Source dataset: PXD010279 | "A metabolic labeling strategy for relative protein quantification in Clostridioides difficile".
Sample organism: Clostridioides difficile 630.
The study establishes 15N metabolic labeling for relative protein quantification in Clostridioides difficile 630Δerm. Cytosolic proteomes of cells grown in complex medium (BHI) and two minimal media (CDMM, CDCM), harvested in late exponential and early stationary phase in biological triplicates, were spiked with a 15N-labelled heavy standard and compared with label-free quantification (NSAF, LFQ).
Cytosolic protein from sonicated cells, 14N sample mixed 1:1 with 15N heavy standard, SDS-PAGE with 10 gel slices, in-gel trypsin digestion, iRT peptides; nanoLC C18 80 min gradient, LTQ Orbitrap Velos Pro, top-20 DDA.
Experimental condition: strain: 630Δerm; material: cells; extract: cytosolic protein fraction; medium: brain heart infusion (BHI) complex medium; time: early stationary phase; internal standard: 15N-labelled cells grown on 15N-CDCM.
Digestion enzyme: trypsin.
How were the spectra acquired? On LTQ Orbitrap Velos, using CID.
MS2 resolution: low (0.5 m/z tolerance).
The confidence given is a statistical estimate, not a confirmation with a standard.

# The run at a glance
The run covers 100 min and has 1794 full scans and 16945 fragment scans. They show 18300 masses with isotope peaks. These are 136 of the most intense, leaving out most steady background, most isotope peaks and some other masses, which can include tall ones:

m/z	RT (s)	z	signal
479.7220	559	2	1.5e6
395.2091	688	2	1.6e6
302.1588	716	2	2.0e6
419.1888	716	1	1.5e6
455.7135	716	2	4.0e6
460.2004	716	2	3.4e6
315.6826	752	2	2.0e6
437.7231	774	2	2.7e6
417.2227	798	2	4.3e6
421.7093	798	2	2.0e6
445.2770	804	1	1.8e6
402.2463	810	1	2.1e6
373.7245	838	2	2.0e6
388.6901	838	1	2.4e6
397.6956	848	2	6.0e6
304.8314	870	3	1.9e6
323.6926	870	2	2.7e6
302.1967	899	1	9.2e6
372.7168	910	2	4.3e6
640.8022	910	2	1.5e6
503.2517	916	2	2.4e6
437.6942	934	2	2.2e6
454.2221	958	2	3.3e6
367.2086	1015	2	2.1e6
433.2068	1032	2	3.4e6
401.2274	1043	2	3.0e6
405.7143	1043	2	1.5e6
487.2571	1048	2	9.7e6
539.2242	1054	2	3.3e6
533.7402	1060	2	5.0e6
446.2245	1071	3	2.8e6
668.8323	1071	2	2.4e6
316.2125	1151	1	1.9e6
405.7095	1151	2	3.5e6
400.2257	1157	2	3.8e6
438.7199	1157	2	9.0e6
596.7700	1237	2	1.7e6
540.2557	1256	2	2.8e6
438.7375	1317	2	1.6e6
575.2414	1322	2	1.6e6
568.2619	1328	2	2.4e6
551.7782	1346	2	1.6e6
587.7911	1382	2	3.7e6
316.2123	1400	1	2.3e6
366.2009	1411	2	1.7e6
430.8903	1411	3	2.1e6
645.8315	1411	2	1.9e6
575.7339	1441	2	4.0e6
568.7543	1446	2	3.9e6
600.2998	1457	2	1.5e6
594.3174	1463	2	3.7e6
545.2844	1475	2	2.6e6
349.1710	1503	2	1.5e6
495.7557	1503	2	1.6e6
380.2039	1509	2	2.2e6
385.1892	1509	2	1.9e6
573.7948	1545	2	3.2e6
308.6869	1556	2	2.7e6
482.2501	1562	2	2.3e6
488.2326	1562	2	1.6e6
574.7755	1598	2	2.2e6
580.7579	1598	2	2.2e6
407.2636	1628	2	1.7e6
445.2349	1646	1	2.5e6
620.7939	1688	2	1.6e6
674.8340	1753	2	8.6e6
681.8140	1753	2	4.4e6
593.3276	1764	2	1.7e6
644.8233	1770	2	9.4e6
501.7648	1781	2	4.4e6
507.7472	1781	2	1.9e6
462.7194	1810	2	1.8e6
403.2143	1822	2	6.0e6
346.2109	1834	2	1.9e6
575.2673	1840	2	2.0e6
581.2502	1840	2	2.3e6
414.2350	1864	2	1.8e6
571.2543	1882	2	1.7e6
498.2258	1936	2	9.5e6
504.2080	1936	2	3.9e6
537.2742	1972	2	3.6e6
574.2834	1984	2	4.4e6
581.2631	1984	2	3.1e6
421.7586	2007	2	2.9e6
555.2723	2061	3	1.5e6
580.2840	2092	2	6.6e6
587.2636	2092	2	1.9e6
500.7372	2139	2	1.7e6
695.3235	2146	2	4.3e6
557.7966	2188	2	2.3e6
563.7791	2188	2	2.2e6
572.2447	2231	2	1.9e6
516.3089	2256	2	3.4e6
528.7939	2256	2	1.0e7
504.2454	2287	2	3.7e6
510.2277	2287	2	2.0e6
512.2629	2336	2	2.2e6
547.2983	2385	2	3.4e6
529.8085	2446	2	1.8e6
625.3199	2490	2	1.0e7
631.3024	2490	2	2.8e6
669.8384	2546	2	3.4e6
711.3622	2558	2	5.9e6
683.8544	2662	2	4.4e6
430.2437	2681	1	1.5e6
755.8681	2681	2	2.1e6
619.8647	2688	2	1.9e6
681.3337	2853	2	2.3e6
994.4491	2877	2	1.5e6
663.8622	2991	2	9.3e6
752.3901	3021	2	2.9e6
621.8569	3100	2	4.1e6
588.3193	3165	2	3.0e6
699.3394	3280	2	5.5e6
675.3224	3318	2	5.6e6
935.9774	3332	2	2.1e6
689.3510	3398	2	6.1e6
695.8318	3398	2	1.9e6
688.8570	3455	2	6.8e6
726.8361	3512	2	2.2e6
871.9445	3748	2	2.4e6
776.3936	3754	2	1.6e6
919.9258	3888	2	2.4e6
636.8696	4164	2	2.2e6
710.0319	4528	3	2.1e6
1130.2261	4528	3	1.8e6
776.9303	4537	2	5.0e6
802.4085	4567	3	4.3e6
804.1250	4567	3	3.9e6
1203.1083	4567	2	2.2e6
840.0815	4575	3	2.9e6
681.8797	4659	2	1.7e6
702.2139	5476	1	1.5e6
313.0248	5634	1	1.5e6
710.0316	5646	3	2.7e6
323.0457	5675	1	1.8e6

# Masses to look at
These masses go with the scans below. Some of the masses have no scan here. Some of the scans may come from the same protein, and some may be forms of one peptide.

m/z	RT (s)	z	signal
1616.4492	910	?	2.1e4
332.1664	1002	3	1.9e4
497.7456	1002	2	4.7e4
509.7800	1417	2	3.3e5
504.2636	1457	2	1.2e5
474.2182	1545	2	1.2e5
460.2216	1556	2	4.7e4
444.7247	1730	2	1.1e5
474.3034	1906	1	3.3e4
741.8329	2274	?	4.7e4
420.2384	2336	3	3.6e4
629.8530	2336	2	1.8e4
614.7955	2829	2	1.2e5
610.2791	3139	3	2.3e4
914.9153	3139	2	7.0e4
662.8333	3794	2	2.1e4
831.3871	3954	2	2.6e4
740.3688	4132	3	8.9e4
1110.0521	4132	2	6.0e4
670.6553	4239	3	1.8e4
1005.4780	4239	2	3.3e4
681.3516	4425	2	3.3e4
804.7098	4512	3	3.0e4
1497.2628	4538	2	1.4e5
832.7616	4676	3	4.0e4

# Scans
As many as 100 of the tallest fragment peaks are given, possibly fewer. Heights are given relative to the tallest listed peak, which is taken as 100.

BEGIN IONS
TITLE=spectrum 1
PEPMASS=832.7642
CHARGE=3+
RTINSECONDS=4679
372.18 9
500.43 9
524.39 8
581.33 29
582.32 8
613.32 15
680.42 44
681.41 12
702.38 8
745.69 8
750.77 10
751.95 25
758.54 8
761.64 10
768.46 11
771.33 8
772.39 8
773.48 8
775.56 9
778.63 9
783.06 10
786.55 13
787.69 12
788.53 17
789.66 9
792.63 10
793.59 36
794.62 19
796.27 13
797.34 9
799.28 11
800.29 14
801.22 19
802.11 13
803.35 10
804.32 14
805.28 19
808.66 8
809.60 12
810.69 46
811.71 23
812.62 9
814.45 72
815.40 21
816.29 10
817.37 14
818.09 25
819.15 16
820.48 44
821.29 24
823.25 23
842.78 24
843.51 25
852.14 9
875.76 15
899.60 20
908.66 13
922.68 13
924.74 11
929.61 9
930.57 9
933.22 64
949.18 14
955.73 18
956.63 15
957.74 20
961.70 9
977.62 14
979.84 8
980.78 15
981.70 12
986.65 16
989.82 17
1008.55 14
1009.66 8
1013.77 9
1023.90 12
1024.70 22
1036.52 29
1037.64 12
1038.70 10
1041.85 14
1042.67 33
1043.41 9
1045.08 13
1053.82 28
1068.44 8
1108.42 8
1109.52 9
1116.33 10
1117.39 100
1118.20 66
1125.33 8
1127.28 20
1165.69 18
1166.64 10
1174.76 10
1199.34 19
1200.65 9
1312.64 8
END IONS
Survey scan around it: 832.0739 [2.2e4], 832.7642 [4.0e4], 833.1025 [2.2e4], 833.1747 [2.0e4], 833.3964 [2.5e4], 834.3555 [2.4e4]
Explained peaks:
* 524.39 = y4
* 581.33 = y5 +G
* 680.42 = y6 +V
* 793.59 = y7 +I
* 922.68 = y8 +E
* 1036.52 = y9 +N
* 1165.69 = y10 +E
* 761.64 = y13^2 +KDI
* 818.09 = y14^2 +L
* 875.76 = y15^2 +D
* 933.22 = y16^2 +D
* 989.82 = y17^2 +I
* 1053.82 = y18^2 +Q
* 1127.28 = y19^2 +M[Oxidation]
* 852.14 = b14^2
* 908.66 = b15^2 +I
* 986.65 = b17^2 +VG
* 372.18 = b3-H2O
* 613.32 = b5-H2O
* 582.32 = y5 M+1
* 681.41 = y6 M+1
* 794.62 = y7 M+1
* 1037.64 = y9 M+1
* 1166.64 = y10 M+1
Candidates:
1. EIM[Oxidation]QIDDLKDIENEIVGYTLK as its M+1 isotope | 90%
Protein: Uncharacterized protein (CD630_27160, Q183F1)

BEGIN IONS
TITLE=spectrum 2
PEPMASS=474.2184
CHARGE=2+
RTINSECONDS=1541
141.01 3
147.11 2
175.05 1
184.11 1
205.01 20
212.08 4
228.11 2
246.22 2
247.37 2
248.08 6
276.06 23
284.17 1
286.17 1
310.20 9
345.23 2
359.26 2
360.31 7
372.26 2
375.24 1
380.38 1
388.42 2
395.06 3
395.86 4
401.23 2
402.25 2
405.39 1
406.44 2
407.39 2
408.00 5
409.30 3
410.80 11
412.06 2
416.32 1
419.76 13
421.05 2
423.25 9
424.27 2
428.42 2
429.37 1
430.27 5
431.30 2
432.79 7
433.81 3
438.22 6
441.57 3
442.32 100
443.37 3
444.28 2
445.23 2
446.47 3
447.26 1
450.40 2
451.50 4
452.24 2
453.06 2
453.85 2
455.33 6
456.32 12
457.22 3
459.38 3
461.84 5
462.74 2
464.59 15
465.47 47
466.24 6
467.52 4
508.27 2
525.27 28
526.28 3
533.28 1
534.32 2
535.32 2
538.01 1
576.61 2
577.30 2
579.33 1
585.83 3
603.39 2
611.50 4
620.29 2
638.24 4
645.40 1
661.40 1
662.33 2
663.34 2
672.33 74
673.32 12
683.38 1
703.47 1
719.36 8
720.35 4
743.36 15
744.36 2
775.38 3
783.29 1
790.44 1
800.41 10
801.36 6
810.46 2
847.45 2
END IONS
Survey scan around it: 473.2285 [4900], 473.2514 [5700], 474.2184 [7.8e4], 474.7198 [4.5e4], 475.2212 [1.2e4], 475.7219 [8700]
Explained peaks:
* 310.20 = y2 +YK
* 438.22 = y3 +Q
* 525.27 = y4 +S
* 672.33 = y5 +F
* 743.36 = y6 +A
* 800.41 = y7 +G
* 205.01 = b2 +M[Oxidation]G
* 276.06 = b3 +A
* 423.25 = b4 +F
* 638.24 = b6 +SQ
* 801.36 = b7 +Y
* 620.29 = b6-H2O
* 248.08 = a3
* 465.47 = precursor-H2O^2
* 424.27 = b4 M+1
* 526.28 = y4 M+1
* 673.32 = y5 M+1
* 744.36 = y6 M+1
Candidates:
1. M[Oxidation]GAFSQYK | 99%
Protein: Aldehyde-alcohol dehydrogenase (adhE_1, A0AB74Q8D4)

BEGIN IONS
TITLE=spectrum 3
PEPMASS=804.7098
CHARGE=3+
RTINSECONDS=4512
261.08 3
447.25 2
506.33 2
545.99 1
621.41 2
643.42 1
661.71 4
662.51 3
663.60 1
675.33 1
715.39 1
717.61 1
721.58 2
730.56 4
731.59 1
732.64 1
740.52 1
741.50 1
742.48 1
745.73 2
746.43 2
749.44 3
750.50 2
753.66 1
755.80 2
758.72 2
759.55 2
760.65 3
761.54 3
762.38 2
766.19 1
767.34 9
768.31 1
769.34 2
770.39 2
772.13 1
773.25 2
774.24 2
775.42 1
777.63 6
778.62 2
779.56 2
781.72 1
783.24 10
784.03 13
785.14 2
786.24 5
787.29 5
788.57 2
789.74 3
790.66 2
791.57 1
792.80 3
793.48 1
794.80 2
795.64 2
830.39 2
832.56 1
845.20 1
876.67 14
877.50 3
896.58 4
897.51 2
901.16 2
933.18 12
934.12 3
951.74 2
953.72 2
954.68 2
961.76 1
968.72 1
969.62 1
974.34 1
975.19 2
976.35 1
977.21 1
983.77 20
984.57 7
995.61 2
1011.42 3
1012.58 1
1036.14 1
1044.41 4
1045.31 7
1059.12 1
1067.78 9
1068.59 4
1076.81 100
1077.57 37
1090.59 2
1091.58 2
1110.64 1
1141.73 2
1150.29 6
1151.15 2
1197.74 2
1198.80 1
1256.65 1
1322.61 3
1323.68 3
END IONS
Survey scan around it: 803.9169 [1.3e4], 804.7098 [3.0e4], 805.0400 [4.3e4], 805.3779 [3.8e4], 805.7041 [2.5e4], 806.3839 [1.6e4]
Explained peaks:
* 621.41 = y5
* 749.44 = y6 +Q
* 1011.42 = y8 +DF
* 1322.61 = y11 +PDV
* 730.56 = y12^2 +H
* 876.67 = y14^2 +YE
* 933.18 = y15^2 +L
* 983.77 = y16^2 +T
* 1076.81 = y17^2 +W
* 1150.29 = y18^2 +M[Oxidation]
* 767.34 = y18^3
* 261.08 = b2 +IM[Oxidation]
* 1067.78 = y17-H2O^2
* 750.50 = y6 M+1
* 1012.58 = y8 M+1
* 1323.68 = y11 M+1
Candidates:
1. IM[Oxidation]WTLYEHPDVDFQDLAM[Oxidation]R | 90%
Protein: Aldehyde-alcohol dehydrogenase (adhE_1, A0AB74Q8D4)

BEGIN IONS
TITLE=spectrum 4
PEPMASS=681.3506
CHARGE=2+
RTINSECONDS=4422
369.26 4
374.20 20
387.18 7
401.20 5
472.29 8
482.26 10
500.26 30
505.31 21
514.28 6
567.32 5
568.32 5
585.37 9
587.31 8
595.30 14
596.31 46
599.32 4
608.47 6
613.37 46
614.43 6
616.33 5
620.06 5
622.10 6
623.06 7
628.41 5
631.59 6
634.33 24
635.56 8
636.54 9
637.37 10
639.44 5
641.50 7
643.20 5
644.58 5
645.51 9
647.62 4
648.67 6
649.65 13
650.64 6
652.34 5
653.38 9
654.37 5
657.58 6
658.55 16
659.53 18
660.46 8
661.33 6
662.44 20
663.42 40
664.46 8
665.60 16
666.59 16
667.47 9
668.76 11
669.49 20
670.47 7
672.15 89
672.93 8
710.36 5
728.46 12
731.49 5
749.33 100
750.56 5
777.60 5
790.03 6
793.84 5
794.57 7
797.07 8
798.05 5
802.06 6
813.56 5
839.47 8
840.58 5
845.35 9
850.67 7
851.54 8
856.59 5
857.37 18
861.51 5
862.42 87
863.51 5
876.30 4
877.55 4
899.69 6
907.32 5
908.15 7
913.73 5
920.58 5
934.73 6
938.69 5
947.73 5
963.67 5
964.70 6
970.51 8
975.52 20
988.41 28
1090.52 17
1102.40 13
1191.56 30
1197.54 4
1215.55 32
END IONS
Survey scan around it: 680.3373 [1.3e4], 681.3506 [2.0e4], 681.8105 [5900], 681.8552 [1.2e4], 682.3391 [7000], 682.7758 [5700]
Explained peaks:
* 374.20 = y3 +NIK
* 505.31 = y4 +M
* 634.33 = y5 +E
* 749.33 = y6 +D
* 862.42 = y7 +L
* 975.52 = y8 +L
* 1090.52 = y9 +D
* 1191.56 = y10 +T
* 596.31 = y10^2
* 387.18 = b4
* 500.26 = b5 +L
* 613.37 = b6 +L
* 728.46 = b7 +D
* 857.37 = b8 +E
* 988.41 = b9 +M
* 1102.40 = b10 +N
* 1215.55 = b11 +I
* 616.33 = y5-H2O
* 845.35 = y7-NH3
* 369.26 = b4-H2O
* 482.26 = b5-H2O
* 595.30 = b6-H2O
* 710.36 = b7-H2O
* 839.47 = b8-H2O
* 970.51 = b9-H2O
* 1197.54 = b11-H2O
* 472.29 = a5
* 585.37 = a6
* 672.15 = precursor-H2O^2
* 614.43 = b6 M+1
* 840.58 = b8-H2O M+1
* 863.51 = y7 M+1
Candidates:
1. AVTDLLDEMNIK | 99%
Protein: Aldehyde-alcohol dehydrogenase (adhE_1, A0AB74Q8D4)

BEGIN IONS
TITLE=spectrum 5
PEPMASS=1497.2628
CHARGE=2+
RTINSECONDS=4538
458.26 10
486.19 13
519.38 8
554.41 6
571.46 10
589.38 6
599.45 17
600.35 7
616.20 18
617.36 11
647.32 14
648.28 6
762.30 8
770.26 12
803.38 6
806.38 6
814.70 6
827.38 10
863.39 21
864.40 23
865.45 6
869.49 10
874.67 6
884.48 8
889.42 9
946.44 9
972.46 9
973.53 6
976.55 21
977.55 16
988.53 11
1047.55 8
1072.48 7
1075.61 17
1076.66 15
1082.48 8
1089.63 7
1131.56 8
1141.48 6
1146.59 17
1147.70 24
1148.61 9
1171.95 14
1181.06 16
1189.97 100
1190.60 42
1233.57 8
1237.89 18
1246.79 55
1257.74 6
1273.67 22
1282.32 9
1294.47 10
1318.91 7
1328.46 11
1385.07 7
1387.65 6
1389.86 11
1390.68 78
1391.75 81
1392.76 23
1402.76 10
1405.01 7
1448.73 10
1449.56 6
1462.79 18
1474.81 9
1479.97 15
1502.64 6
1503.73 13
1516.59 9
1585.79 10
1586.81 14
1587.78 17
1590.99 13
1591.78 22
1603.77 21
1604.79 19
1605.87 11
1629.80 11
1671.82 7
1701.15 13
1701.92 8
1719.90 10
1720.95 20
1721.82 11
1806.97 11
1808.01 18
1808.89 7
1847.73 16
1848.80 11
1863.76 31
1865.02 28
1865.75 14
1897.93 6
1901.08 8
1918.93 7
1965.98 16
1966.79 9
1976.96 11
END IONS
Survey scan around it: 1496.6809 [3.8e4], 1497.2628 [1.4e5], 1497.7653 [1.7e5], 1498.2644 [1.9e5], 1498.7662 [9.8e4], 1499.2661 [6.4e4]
Explained peaks:
* 519.38 = y5
* 647.32 = y6 +Q
* 762.30 = y7 +D
* 863.39 = y8 +T
* 976.55 = y9 +I
* 1075.61 = y10 +V
* 1146.59 = y11 +A
* 1390.68 = y13 +PF
* 1719.90 = y16 +EVT
* 1806.97 = y17 +S
* 1863.76 = y18 +G
* 1189.97 = y24^2
* 616.20 = b6
* 972.46 = b10
* 1502.64 = b16
* 1603.77 = b17 +T
* 1918.93 = b20 +PFA
* 486.19 = b5-NH3
* 599.45 = b6-NH3
* 884.48 = b9-NH3
* 1585.79 = b17-H2O
* 1586.81 = b17-NH3
* 1474.81 = y14-NH3 or a16
* 600.35 = b6-NH3 M+1
* 648.28 = y6 M+1
* 973.53 = b10 M+1
* 977.55 = y9 M+1
* 1391.75 = y13 M+1
* 1587.78 = b17-NH3 M+1
* 1604.79 = b17 M+1
Candidates:
1. ANFVAIPTSAGTGSEVTPFAVITDQDTGVK | 99%
Protein: Aldehyde-alcohol dehydrogenase (adhE_1, A0AB74Q8D4)

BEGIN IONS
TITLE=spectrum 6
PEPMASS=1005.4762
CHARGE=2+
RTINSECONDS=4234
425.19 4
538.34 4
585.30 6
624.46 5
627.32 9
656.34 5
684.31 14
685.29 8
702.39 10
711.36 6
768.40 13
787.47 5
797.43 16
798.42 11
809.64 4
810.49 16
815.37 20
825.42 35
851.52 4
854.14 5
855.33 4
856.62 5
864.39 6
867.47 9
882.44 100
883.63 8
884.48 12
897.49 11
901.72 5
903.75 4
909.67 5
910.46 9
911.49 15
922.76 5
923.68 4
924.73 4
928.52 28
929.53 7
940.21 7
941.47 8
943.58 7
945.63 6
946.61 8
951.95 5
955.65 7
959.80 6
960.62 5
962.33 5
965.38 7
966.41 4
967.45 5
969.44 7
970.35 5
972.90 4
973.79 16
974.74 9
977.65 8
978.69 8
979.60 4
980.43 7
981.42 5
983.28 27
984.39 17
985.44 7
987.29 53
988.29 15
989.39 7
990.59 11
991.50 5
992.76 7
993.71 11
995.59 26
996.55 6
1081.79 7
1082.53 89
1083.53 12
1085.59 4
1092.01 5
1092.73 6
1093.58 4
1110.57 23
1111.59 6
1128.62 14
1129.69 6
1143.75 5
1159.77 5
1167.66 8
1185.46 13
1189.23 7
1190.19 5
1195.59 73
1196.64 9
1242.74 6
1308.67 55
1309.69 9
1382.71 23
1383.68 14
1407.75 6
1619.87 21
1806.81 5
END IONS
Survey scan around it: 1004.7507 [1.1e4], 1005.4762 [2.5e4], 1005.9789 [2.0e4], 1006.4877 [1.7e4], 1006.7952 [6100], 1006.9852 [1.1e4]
Explained peaks:
* 711.36 = y7
* 768.40 = y8 +G
* 825.42 = y9 +G
* 882.44 = y10 +G
* 995.59 = y11 +I
* 1082.53 = y12 +S
* 1195.59 = y13 +I
* 1308.67 = y14 +I
* 1407.75 = y15 +V
* 1619.87 = y17 +PD
* 810.49 = y17^2
* 867.47 = y18^2 +N
* 702.39 = b6
* 815.37 = b7 +I
* 928.52 = b8 +I
* 1128.62 = b10 +SI
* 1242.74 = b12 +GG
* 1806.81 = b18
* 864.39 = y10-H2O
* 585.30 = b5-H2O
* 684.31 = b6-H2O
* 797.43 = b7-H2O
* 910.46 = b8-H2O
* 911.49 = b8-NH3
* 1110.57 = b10-H2O
* 1167.66 = b11-H2O
* 787.47 = a7
* 883.63 = y10 M+1
* 929.53 = b8 M+1
* 1083.53 = y12 M+1
* 1129.69 = b10 M+1
* 1196.64 = y13 M+1
* 1309.69 = y14 M+1
Candidates:
1. EFNPDVIISIGGGSAM[Dioxidation]DAGK | 85%
2. something unlisted | 15%
Protein: Aldehyde-alcohol dehydrogenase (adhE_1, A0AB74Q8D4)

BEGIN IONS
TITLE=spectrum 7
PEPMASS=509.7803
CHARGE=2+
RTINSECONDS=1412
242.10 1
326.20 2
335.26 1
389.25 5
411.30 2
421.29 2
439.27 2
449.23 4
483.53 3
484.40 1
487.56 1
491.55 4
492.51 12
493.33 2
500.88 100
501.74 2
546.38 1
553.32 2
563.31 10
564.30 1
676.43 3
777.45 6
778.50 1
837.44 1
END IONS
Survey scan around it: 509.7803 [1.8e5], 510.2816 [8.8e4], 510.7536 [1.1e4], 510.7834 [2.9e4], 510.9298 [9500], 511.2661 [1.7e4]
Explained peaks:
* 335.26 = y3 +STK
* 449.23 = y4 +N
* 563.31 = y5 +N
* 676.43 = y6 +L
* 777.45 = y7 +T
* 389.25 = y7^2
* 326.20 = b3-NH3
* 439.27 = b4-NH3
* 500.88 = precursor-H2O^2
* 564.30 = y5 M+1
* 778.50 = y7 M+1
Candidates:
1. QLTLNNSTK | 99%
Protein: Uncharacterized protein (CD630_27160, Q183F1)

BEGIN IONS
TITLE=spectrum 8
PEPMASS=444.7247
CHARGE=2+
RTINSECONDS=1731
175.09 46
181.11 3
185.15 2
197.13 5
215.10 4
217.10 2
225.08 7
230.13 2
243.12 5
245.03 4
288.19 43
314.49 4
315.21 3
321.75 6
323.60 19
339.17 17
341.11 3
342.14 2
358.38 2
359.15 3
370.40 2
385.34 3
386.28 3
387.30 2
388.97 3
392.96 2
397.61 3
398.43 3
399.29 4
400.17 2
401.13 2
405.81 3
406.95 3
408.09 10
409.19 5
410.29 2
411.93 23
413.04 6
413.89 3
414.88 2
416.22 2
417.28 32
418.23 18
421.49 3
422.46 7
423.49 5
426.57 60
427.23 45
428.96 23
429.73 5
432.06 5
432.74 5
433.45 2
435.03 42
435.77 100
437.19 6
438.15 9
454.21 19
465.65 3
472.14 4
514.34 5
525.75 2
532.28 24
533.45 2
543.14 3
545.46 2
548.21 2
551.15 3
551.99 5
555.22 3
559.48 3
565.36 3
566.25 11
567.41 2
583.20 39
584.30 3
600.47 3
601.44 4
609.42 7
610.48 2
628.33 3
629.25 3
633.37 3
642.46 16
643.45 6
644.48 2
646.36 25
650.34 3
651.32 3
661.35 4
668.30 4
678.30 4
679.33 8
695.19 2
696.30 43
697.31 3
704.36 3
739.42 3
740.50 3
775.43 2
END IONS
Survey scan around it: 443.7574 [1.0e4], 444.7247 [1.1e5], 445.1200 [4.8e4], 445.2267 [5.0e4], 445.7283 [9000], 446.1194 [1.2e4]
Explained peaks:
* 175.09 = y1 +R
* 288.19 = y2 +I
* 417.28 = y3 +E
* 532.28 = y4 +D
* 646.36 = y5 +N
* 323.60 = y5^2
* 243.12 = b2 +EL
* 472.14 = b4 +ND
* 399.29 = y3-H2O
* 628.33 = y5-H2O
* 225.08 = b2-H2O
* 339.17 = b3-H2O
* 454.21 = b4-H2O
* 583.20 = b5-H2O
* 696.30 = b6-H2O
* 215.10 = a2
* 435.77 = precursor-H2O^2
* 533.45 = y4 M+1
Candidates:
1. ELNDEIR | 80%
2. something unlisted | 20%
Protein: Uncharacterized protein (CD630_27160, Q183F1), if the peptide is right

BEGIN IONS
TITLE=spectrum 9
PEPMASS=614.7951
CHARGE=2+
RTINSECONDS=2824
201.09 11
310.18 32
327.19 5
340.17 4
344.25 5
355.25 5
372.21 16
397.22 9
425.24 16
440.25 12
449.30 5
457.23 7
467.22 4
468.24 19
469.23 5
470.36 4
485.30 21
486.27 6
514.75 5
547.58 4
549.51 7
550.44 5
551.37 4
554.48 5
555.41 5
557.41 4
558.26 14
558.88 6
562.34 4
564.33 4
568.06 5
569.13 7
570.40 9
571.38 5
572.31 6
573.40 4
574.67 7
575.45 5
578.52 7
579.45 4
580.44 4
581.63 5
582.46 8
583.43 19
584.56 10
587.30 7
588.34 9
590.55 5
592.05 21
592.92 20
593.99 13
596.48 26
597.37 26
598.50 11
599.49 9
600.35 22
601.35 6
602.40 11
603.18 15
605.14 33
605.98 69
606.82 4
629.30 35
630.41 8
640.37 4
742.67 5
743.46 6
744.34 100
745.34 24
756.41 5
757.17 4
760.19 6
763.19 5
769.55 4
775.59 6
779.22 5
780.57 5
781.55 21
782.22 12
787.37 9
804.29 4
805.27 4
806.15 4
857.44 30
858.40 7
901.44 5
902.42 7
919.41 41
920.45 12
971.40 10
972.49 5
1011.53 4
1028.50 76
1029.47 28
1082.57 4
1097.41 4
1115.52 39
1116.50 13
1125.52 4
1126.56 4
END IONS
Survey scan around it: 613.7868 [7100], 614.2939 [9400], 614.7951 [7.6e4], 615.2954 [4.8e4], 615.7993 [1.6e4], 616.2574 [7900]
Explained peaks:
* 310.18 = y2 +YK
* 425.24 = y3 +D
* 572.31 = y4 +F
* 629.30 = y5 +G
* 744.34 = y6 +D
* 857.44 = y7 +I
* 971.40 = y8 +N
* 1028.50 = y9 +G
* 1115.52 = y10 +S
* 558.26 = y10^2
* 201.09 = b2 +IS
* 372.21 = b4 +GN
* 485.30 = b5 +I
* 600.35 = b6 +D
* 919.41 = b9 +GFD
* 1082.57 = b10 +Y
* 1011.53 = y9-NH3
* 355.25 = b4-NH3
* 467.22 = b5-H2O
* 468.24 = b5-NH3
* 640.37 = b7-NH3
* 787.37 = b8-NH3
* 901.44 = b9-H2O
* 902.42 = b9-NH3
* 344.25 = a4
* 605.98 = precursor-H2O^2
* 469.23 = b5-NH3 M+1
* 601.35 = b6 M+1
* 630.41 = y5 M+1
* 745.34 = y6 M+1
* 858.40 = y7 M+1
* 920.45 = b9 M+1
* 972.49 = y8 M+1
* 1029.47 = y9 M+1
* 1116.50 = y10 M+1
Candidates:
1. ISGNIDGFDYK | 99%
Protein: Uncharacterized protein (CD630_27160, Q183F1)

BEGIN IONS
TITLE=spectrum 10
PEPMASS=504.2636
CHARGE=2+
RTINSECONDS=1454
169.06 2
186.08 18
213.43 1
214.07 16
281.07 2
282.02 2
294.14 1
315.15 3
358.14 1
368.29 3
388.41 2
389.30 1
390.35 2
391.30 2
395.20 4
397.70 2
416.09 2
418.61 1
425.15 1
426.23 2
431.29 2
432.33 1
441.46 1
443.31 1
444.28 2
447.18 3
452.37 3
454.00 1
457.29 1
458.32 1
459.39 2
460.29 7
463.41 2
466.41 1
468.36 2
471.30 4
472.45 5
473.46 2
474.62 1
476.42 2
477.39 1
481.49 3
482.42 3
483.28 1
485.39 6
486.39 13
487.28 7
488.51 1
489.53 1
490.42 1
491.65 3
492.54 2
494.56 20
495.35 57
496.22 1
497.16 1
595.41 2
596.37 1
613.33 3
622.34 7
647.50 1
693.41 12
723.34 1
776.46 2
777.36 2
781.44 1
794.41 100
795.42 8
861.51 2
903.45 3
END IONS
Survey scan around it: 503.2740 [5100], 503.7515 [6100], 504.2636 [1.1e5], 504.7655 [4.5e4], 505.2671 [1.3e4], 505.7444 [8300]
Explained peaks:
* 395.20 = y3 +TM[Oxidation]K
* 622.34 = y5 +NL
* 693.41 = y6 +A
* 794.41 = y7 +T
* 447.18 = y8^2 +V
* 214.07 = b2 +NV
* 315.15 = b3 +T
* 613.33 = b6 +ANL
* 861.51 = b8 +TM[Oxidation]
* 776.46 = y7-H2O
* 777.36 = y7-NH3
* 368.29 = b4-H2O
* 186.08 = a2
* 495.35 = precursor-H2O^2
* 795.42 = y7 M+1
Candidates:
1. NVTANLTM[Oxidation]K | 99%
Protein: Uncharacterized protein (CD630_27160, Q183F1)

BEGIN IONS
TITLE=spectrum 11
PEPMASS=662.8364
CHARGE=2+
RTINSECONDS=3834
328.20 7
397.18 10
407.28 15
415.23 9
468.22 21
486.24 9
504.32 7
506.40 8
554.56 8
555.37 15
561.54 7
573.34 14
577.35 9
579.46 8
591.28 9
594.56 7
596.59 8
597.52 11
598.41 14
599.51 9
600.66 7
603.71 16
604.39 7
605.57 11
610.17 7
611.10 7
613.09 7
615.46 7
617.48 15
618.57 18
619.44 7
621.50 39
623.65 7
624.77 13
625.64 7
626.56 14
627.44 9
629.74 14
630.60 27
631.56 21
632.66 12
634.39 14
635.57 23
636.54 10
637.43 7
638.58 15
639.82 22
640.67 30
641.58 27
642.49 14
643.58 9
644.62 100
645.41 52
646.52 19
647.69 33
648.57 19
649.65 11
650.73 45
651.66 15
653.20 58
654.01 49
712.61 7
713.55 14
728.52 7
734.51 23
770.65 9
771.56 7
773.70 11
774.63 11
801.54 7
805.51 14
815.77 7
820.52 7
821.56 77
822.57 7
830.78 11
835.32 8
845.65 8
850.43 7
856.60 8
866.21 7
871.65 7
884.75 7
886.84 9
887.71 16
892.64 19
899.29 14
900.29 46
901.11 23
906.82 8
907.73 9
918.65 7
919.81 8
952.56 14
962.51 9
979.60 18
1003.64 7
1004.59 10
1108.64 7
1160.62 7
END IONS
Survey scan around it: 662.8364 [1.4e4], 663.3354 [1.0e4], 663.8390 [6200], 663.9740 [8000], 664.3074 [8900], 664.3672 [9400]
Explained peaks:
* 407.28 = y3 +FLK
* 506.40 = y4 +V
* 621.50 = y5 +D
* 734.51 = y6 +L
* 821.56 = y7 +S
* 892.64 = y8 +A
* 979.60 = y9 +S
* 1108.64 = y10 +E
* 598.41 = y11^2 +S
* 504.32 = b5
* 591.28 = b6 +S
* 604.39 = y5-NH3
* 328.20 = b3-H2O
* 415.23 = b4-H2O
* 486.24 = b5-H2O
* 573.34 = b6-H2O
* 801.54 = b8-H2O
* 1160.62 = b11-H2O
* 822.57 = y7 M+1
Candidates:
1. ESESASLDVFLK | 99%
Protein: Uncharacterized protein (CD630_27160, Q183F1)

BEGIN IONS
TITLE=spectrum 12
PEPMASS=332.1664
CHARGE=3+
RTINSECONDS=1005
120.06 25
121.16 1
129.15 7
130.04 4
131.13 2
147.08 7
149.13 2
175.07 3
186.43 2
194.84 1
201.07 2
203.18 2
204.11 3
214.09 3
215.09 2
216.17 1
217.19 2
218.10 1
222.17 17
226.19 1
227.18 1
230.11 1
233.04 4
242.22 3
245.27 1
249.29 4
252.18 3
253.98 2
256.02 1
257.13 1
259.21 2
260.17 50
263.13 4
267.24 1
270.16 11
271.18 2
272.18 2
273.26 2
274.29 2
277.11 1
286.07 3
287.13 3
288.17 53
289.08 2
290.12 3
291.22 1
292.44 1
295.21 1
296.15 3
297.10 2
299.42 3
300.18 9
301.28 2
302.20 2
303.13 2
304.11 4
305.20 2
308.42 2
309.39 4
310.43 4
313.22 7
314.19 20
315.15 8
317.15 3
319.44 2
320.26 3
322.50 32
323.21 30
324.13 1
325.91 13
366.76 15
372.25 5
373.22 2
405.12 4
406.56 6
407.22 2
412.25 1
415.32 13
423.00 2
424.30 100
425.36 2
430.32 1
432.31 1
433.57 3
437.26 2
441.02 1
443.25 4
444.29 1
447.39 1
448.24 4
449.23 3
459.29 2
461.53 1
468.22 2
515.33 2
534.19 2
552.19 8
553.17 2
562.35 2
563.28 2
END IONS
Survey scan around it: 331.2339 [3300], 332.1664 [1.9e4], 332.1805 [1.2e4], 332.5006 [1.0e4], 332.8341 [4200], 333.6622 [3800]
Explained peaks:
* 147.08 = y1 +K
* 372.25 = y3 +PK
* 443.25 = y4 +A
* 222.17 = y4^2
* 323.21 = y6^2 +SD
* 366.76 = y7^2 +S
* 424.30 = y8^2 +N[Deamidated]
* 263.13 = b2 +FN[Deamidated]
* 552.19 = b5 +SSD
* 314.19 = y6-H2O^2
* 415.32 = y8-H2O^2
* 120.06 = imm. F
* 373.22 = y3 M+1
* 444.29 = y4 M+1
* 553.17 = b5 M+1
Candidates:
1. FN[Deamidated]SSDAPKK | 98%
Protein: Aldehyde-alcohol dehydrogenase (adhE_1, A0AB74Q8D4)

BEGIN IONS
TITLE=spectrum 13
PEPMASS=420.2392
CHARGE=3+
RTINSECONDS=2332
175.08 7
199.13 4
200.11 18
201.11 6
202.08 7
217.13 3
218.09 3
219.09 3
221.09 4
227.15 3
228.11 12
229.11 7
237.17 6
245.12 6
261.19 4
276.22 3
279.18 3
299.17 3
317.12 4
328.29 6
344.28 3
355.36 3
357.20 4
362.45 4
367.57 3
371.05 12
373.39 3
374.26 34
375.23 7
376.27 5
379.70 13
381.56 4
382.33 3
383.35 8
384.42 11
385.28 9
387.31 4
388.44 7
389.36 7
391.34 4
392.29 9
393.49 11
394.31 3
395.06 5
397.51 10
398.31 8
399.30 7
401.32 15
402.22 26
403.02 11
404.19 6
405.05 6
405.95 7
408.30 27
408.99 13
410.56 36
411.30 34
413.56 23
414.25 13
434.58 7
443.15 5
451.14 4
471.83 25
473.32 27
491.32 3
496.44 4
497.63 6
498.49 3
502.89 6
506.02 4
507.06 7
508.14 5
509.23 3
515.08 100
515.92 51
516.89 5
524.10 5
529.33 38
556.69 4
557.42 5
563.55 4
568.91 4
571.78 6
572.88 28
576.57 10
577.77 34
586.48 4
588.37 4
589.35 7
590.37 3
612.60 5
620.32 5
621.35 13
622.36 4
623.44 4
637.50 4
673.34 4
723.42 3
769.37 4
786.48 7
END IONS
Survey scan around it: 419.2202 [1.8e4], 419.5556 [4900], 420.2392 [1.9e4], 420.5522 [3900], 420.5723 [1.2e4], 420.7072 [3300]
Explained peaks:
* 261.19 = y2 +NK
* 374.26 = y3 +I
* 473.32 = y4 +V
* 586.48 = y5 +I
* 471.83 = y8^2 +IKD
* 529.33 = y9^2 +D
* 572.88 = y10^2 +S
* 202.08 = b2 +NS
* 317.12 = b3 +D
* 673.34 = b6 +IKD
* 786.48 = b7 +I
* 402.22 = a4
* 414.25 = precursor-H2O^3
* 375.23 = y3 M+1
Candidates:
1. NSDIKDIVINK | 99%
Protein: Uncharacterized protein (CD630_27160, Q183F1)

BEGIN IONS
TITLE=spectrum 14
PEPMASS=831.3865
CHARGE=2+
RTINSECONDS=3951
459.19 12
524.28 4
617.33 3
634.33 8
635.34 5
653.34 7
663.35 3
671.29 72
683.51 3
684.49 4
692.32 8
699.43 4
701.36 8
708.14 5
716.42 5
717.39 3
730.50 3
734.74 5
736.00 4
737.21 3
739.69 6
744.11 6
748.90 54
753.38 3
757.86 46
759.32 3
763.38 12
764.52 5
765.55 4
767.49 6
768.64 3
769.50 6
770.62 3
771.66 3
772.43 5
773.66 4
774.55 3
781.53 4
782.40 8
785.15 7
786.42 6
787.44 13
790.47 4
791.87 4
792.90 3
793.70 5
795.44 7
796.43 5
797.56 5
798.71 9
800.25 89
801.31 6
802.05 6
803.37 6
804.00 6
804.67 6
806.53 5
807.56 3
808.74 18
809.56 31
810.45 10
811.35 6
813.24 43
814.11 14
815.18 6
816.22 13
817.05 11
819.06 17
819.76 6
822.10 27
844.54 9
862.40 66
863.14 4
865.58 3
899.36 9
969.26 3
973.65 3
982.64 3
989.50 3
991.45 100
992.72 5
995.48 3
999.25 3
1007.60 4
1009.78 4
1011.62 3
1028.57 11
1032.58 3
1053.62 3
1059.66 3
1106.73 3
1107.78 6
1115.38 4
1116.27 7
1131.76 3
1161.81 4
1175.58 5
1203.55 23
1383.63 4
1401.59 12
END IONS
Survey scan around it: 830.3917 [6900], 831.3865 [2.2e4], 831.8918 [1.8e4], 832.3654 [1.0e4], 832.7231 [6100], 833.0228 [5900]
Explained peaks:
* 459.19 = y4
* 671.29 = y6 +PD
* 800.25 = y7 +E
* 899.36 = y8 +V
* 1028.57 = y9 +E
* 1175.58 = y10 +F
* 634.33 = b5
* 763.38 = b6 +E
* 862.40 = b7 +V
* 991.45 = b8 +E
* 1203.55 = b10 +PD
* 1401.59 = b12 +PT
* 757.86 = b13^2 +L
* 653.34 = y6-H2O
* 782.40 = y7-H2O
* 1383.63 = b12-H2O
* 764.52 = b6 M+1
* 801.31 = y7 M+1
Candidates:
1. HTTFFEVEPDPTLE | 99%
Protein: Aldehyde-alcohol dehydrogenase (adhE_1, A0AB74Q8D4)

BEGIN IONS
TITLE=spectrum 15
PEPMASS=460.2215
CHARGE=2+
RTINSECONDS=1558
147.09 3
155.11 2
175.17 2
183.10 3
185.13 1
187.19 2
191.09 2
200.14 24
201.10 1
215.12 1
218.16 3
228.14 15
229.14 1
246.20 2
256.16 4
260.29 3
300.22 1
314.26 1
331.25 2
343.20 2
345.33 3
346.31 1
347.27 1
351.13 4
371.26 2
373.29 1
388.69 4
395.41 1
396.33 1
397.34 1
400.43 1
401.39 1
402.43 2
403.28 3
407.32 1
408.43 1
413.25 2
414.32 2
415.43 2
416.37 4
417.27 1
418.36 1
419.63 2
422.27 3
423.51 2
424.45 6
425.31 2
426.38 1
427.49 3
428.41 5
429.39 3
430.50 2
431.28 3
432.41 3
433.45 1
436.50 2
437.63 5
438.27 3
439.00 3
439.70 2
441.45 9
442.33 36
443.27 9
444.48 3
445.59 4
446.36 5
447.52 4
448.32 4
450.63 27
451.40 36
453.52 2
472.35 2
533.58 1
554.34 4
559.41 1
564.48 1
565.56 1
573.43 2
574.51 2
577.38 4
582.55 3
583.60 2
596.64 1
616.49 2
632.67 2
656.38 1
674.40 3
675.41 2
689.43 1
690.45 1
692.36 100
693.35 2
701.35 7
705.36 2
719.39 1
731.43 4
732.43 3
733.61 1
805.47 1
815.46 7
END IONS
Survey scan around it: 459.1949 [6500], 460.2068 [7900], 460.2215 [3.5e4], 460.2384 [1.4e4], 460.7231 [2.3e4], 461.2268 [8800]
Explained peaks:
* 147.09 = y1 +K
* 260.29 = y2 +I
* 577.38 = y5 +DDS
* 692.36 = y6 +D
* 228.14 = b2 +NI
* 674.40 = y6-H2O
* 441.45 = b4-NH3
* 200.14 = a2
* 451.40 = precursor-H2O^2
* 693.35 = y6 M+1
Candidates:
1. NIDDDSIK | 95%
Protein: Uncharacterized protein (CD630_27160, Q183F1)

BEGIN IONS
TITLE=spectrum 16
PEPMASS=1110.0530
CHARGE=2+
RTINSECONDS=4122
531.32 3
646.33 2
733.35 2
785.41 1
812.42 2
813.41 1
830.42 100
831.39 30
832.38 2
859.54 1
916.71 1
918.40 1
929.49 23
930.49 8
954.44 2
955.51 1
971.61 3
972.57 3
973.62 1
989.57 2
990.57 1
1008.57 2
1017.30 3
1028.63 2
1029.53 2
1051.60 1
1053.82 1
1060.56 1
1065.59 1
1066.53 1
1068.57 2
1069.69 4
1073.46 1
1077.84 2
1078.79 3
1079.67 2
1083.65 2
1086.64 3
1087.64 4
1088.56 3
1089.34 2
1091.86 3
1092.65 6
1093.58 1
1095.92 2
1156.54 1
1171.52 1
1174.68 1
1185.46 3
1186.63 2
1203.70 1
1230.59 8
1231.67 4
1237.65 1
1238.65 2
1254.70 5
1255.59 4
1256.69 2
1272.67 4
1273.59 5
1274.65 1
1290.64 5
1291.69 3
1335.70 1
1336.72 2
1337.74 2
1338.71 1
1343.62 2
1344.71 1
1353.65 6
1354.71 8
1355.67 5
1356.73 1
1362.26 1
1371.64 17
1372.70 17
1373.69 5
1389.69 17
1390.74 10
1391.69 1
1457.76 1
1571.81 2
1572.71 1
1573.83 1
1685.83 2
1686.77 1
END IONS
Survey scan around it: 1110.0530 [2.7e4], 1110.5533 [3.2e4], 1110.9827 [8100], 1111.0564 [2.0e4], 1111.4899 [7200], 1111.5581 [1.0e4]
Explained peaks:
* 531.32 = y4
* 830.42 = y7 +PSD
* 929.49 = y8 +V
* 1028.63 = y9 +V
* 1230.59 = y11 +DS
* 1343.62 = y12 +I
* 1290.64 = b12
* 1389.69 = b13 +V
* 812.42 = y7-H2O
* 971.61 = b9-H2O
* 972.57 = b9-NH3
* 1086.64 = b10-H2O
* 1087.64 = b10-NH3
* 1272.67 = b12-H2O
* 1273.59 = b12-NH3
* 1371.64 = b13-H2O
* 1372.70 = b13-NH3
* 831.39 = y7 M+1
* 930.49 = y8 M+1
* 973.62 = b9-NH3 M+1
* 1029.53 = y9 M+1
* 1088.56 = b10-NH3 M+1
* 1231.67 = y11 M+1
* 1274.65 = b12-NH3 M+1
* 1291.69 = b12 M+1
* 1344.71 = y12 M+1
* 1373.69 = b13-NH3 M+1
* 1390.74 = b13 M+1
Candidates:
1. SVSIFNNNIDSVVPSDLNER | 99%
Protein: Uncharacterized protein (CD630_27160, Q183F1)

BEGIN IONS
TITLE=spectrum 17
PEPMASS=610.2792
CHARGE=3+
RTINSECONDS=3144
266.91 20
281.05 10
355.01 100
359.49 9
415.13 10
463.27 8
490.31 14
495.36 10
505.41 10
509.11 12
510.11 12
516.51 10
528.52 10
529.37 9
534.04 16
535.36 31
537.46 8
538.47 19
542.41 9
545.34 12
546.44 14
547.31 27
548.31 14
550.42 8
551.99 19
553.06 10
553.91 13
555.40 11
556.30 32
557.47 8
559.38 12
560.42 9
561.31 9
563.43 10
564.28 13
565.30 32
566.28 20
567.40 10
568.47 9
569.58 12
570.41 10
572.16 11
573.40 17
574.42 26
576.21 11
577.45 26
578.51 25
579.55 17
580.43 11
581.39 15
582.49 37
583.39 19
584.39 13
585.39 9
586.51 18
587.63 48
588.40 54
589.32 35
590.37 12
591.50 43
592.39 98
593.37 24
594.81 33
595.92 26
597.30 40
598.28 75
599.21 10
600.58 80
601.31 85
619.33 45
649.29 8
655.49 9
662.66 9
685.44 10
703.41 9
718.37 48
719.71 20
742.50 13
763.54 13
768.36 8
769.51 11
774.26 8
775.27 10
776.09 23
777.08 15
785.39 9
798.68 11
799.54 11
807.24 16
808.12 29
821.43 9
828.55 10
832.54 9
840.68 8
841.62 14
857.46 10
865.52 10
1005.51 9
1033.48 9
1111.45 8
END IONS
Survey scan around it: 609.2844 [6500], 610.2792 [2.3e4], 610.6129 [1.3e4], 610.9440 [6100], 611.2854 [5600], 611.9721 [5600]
Explained peaks:
* 619.33 = y5
* 718.37 = y6 +V
* 865.52 = y7 +F
* 534.04 = y9^2 +SN
* 655.49 = y11^2 +EN
* 649.29 = b5
* 1111.45 = b9
* 556.30 = b9^2
* 785.39 = b13^2
* 490.31 = y4 or y8^2
Candidates:
1. EFENENSNFVETEIK | 90%
Protein: Uncharacterized protein (CD630_27160, Q183F1)

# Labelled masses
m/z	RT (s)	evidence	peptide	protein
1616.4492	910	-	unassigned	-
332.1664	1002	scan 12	FN[Deamidated]SSDAPKK	Aldehyde-alcohol dehydrogenase (A0AB74Q8D4)
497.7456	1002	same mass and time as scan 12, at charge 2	FN[Deamidated]SSDAPKK	Aldehyde-alcohol dehydrogenase (A0AB74Q8D4)
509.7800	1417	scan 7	QLTLNNSTK	Uncharacterized protein (Q183F1)
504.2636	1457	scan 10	NVTANLTM[Oxidation]K	Uncharacterized protein (Q183F1)
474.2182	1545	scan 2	M[Oxidation]GAFSQYK	Aldehyde-alcohol dehydrogenase (A0AB74Q8D4)
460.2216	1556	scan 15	NIDDDSIK	Uncharacterized protein (Q183F1)
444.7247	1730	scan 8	ELNDEIR (uncertain)	Uncharacterized protein (Q183F1), if the peptide is right
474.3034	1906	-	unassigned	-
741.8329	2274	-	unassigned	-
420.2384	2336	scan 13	NSDIKDIVINK	Uncharacterized protein (Q183F1)
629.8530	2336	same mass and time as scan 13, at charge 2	NSDIKDIVINK	Uncharacterized protein (Q183F1)
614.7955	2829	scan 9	ISGNIDGFDYK	Uncharacterized protein (Q183F1)
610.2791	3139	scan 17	EFENENSNFVETEIK	Uncharacterized protein (Q183F1)
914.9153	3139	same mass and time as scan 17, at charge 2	EFENENSNFVETEIK	Uncharacterized protein (Q183F1)
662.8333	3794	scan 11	ESESASLDVFLK	Uncharacterized protein (Q183F1)
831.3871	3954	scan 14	HTTFFEVEPDPTLE	Aldehyde-alcohol dehydrogenase (A0AB74Q8D4)
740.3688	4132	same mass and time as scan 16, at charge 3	SVSIFNNNIDSVVPSDLNER	Uncharacterized protein (Q183F1)
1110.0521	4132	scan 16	SVSIFNNNIDSVVPSDLNER	Uncharacterized protein (Q183F1)
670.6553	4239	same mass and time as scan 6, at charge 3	EFNPDVIISIGGGSAM[Dioxidation]DAGK	Aldehyde-alcohol dehydrogenase (A0AB74Q8D4)
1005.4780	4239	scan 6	EFNPDVIISIGGGSAM[Dioxidation]DAGK	Aldehyde-alcohol dehydrogenase (A0AB74Q8D4)
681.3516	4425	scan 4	AVTDLLDEMNIK	Aldehyde-alcohol dehydrogenase (A0AB74Q8D4)
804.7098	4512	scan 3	IM[Oxidation]WTLYEHPDVDFQDLAM[Oxidation]R	Aldehyde-alcohol dehydrogenase (A0AB74Q8D4)
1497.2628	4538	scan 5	ANFVAIPTSAGTGSEVTPFAVITDQDTGVK	Aldehyde-alcohol dehydrogenase (A0AB74Q8D4)
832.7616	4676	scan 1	EIM[Oxidation]QIDDLKDIENEIVGYTLK as its M+1 isotope	Uncharacterized protein (Q183F1)

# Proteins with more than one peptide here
- Scans 1, 7, 9, 10, 11, 13, 15, 16 and 17: 9 peptides of Uncharacterized protein (CD630_27160, Q183F1). These scans cover residues 94-102, 191-210, 231-241, 301-321, 349-374, 549-560, 598-605 and 620-628 of its 663 residues. Scan 8 may belong here too.
- Scans 2, 3, 4, 5, 6, 12 and 14: 7 peptides of Aldehyde-alcohol dehydrogenase (adhE_1, A0AB74Q8D4). These scans cover residues 519-544, 555-593, 611-640 and 772-788 of its 884 residues.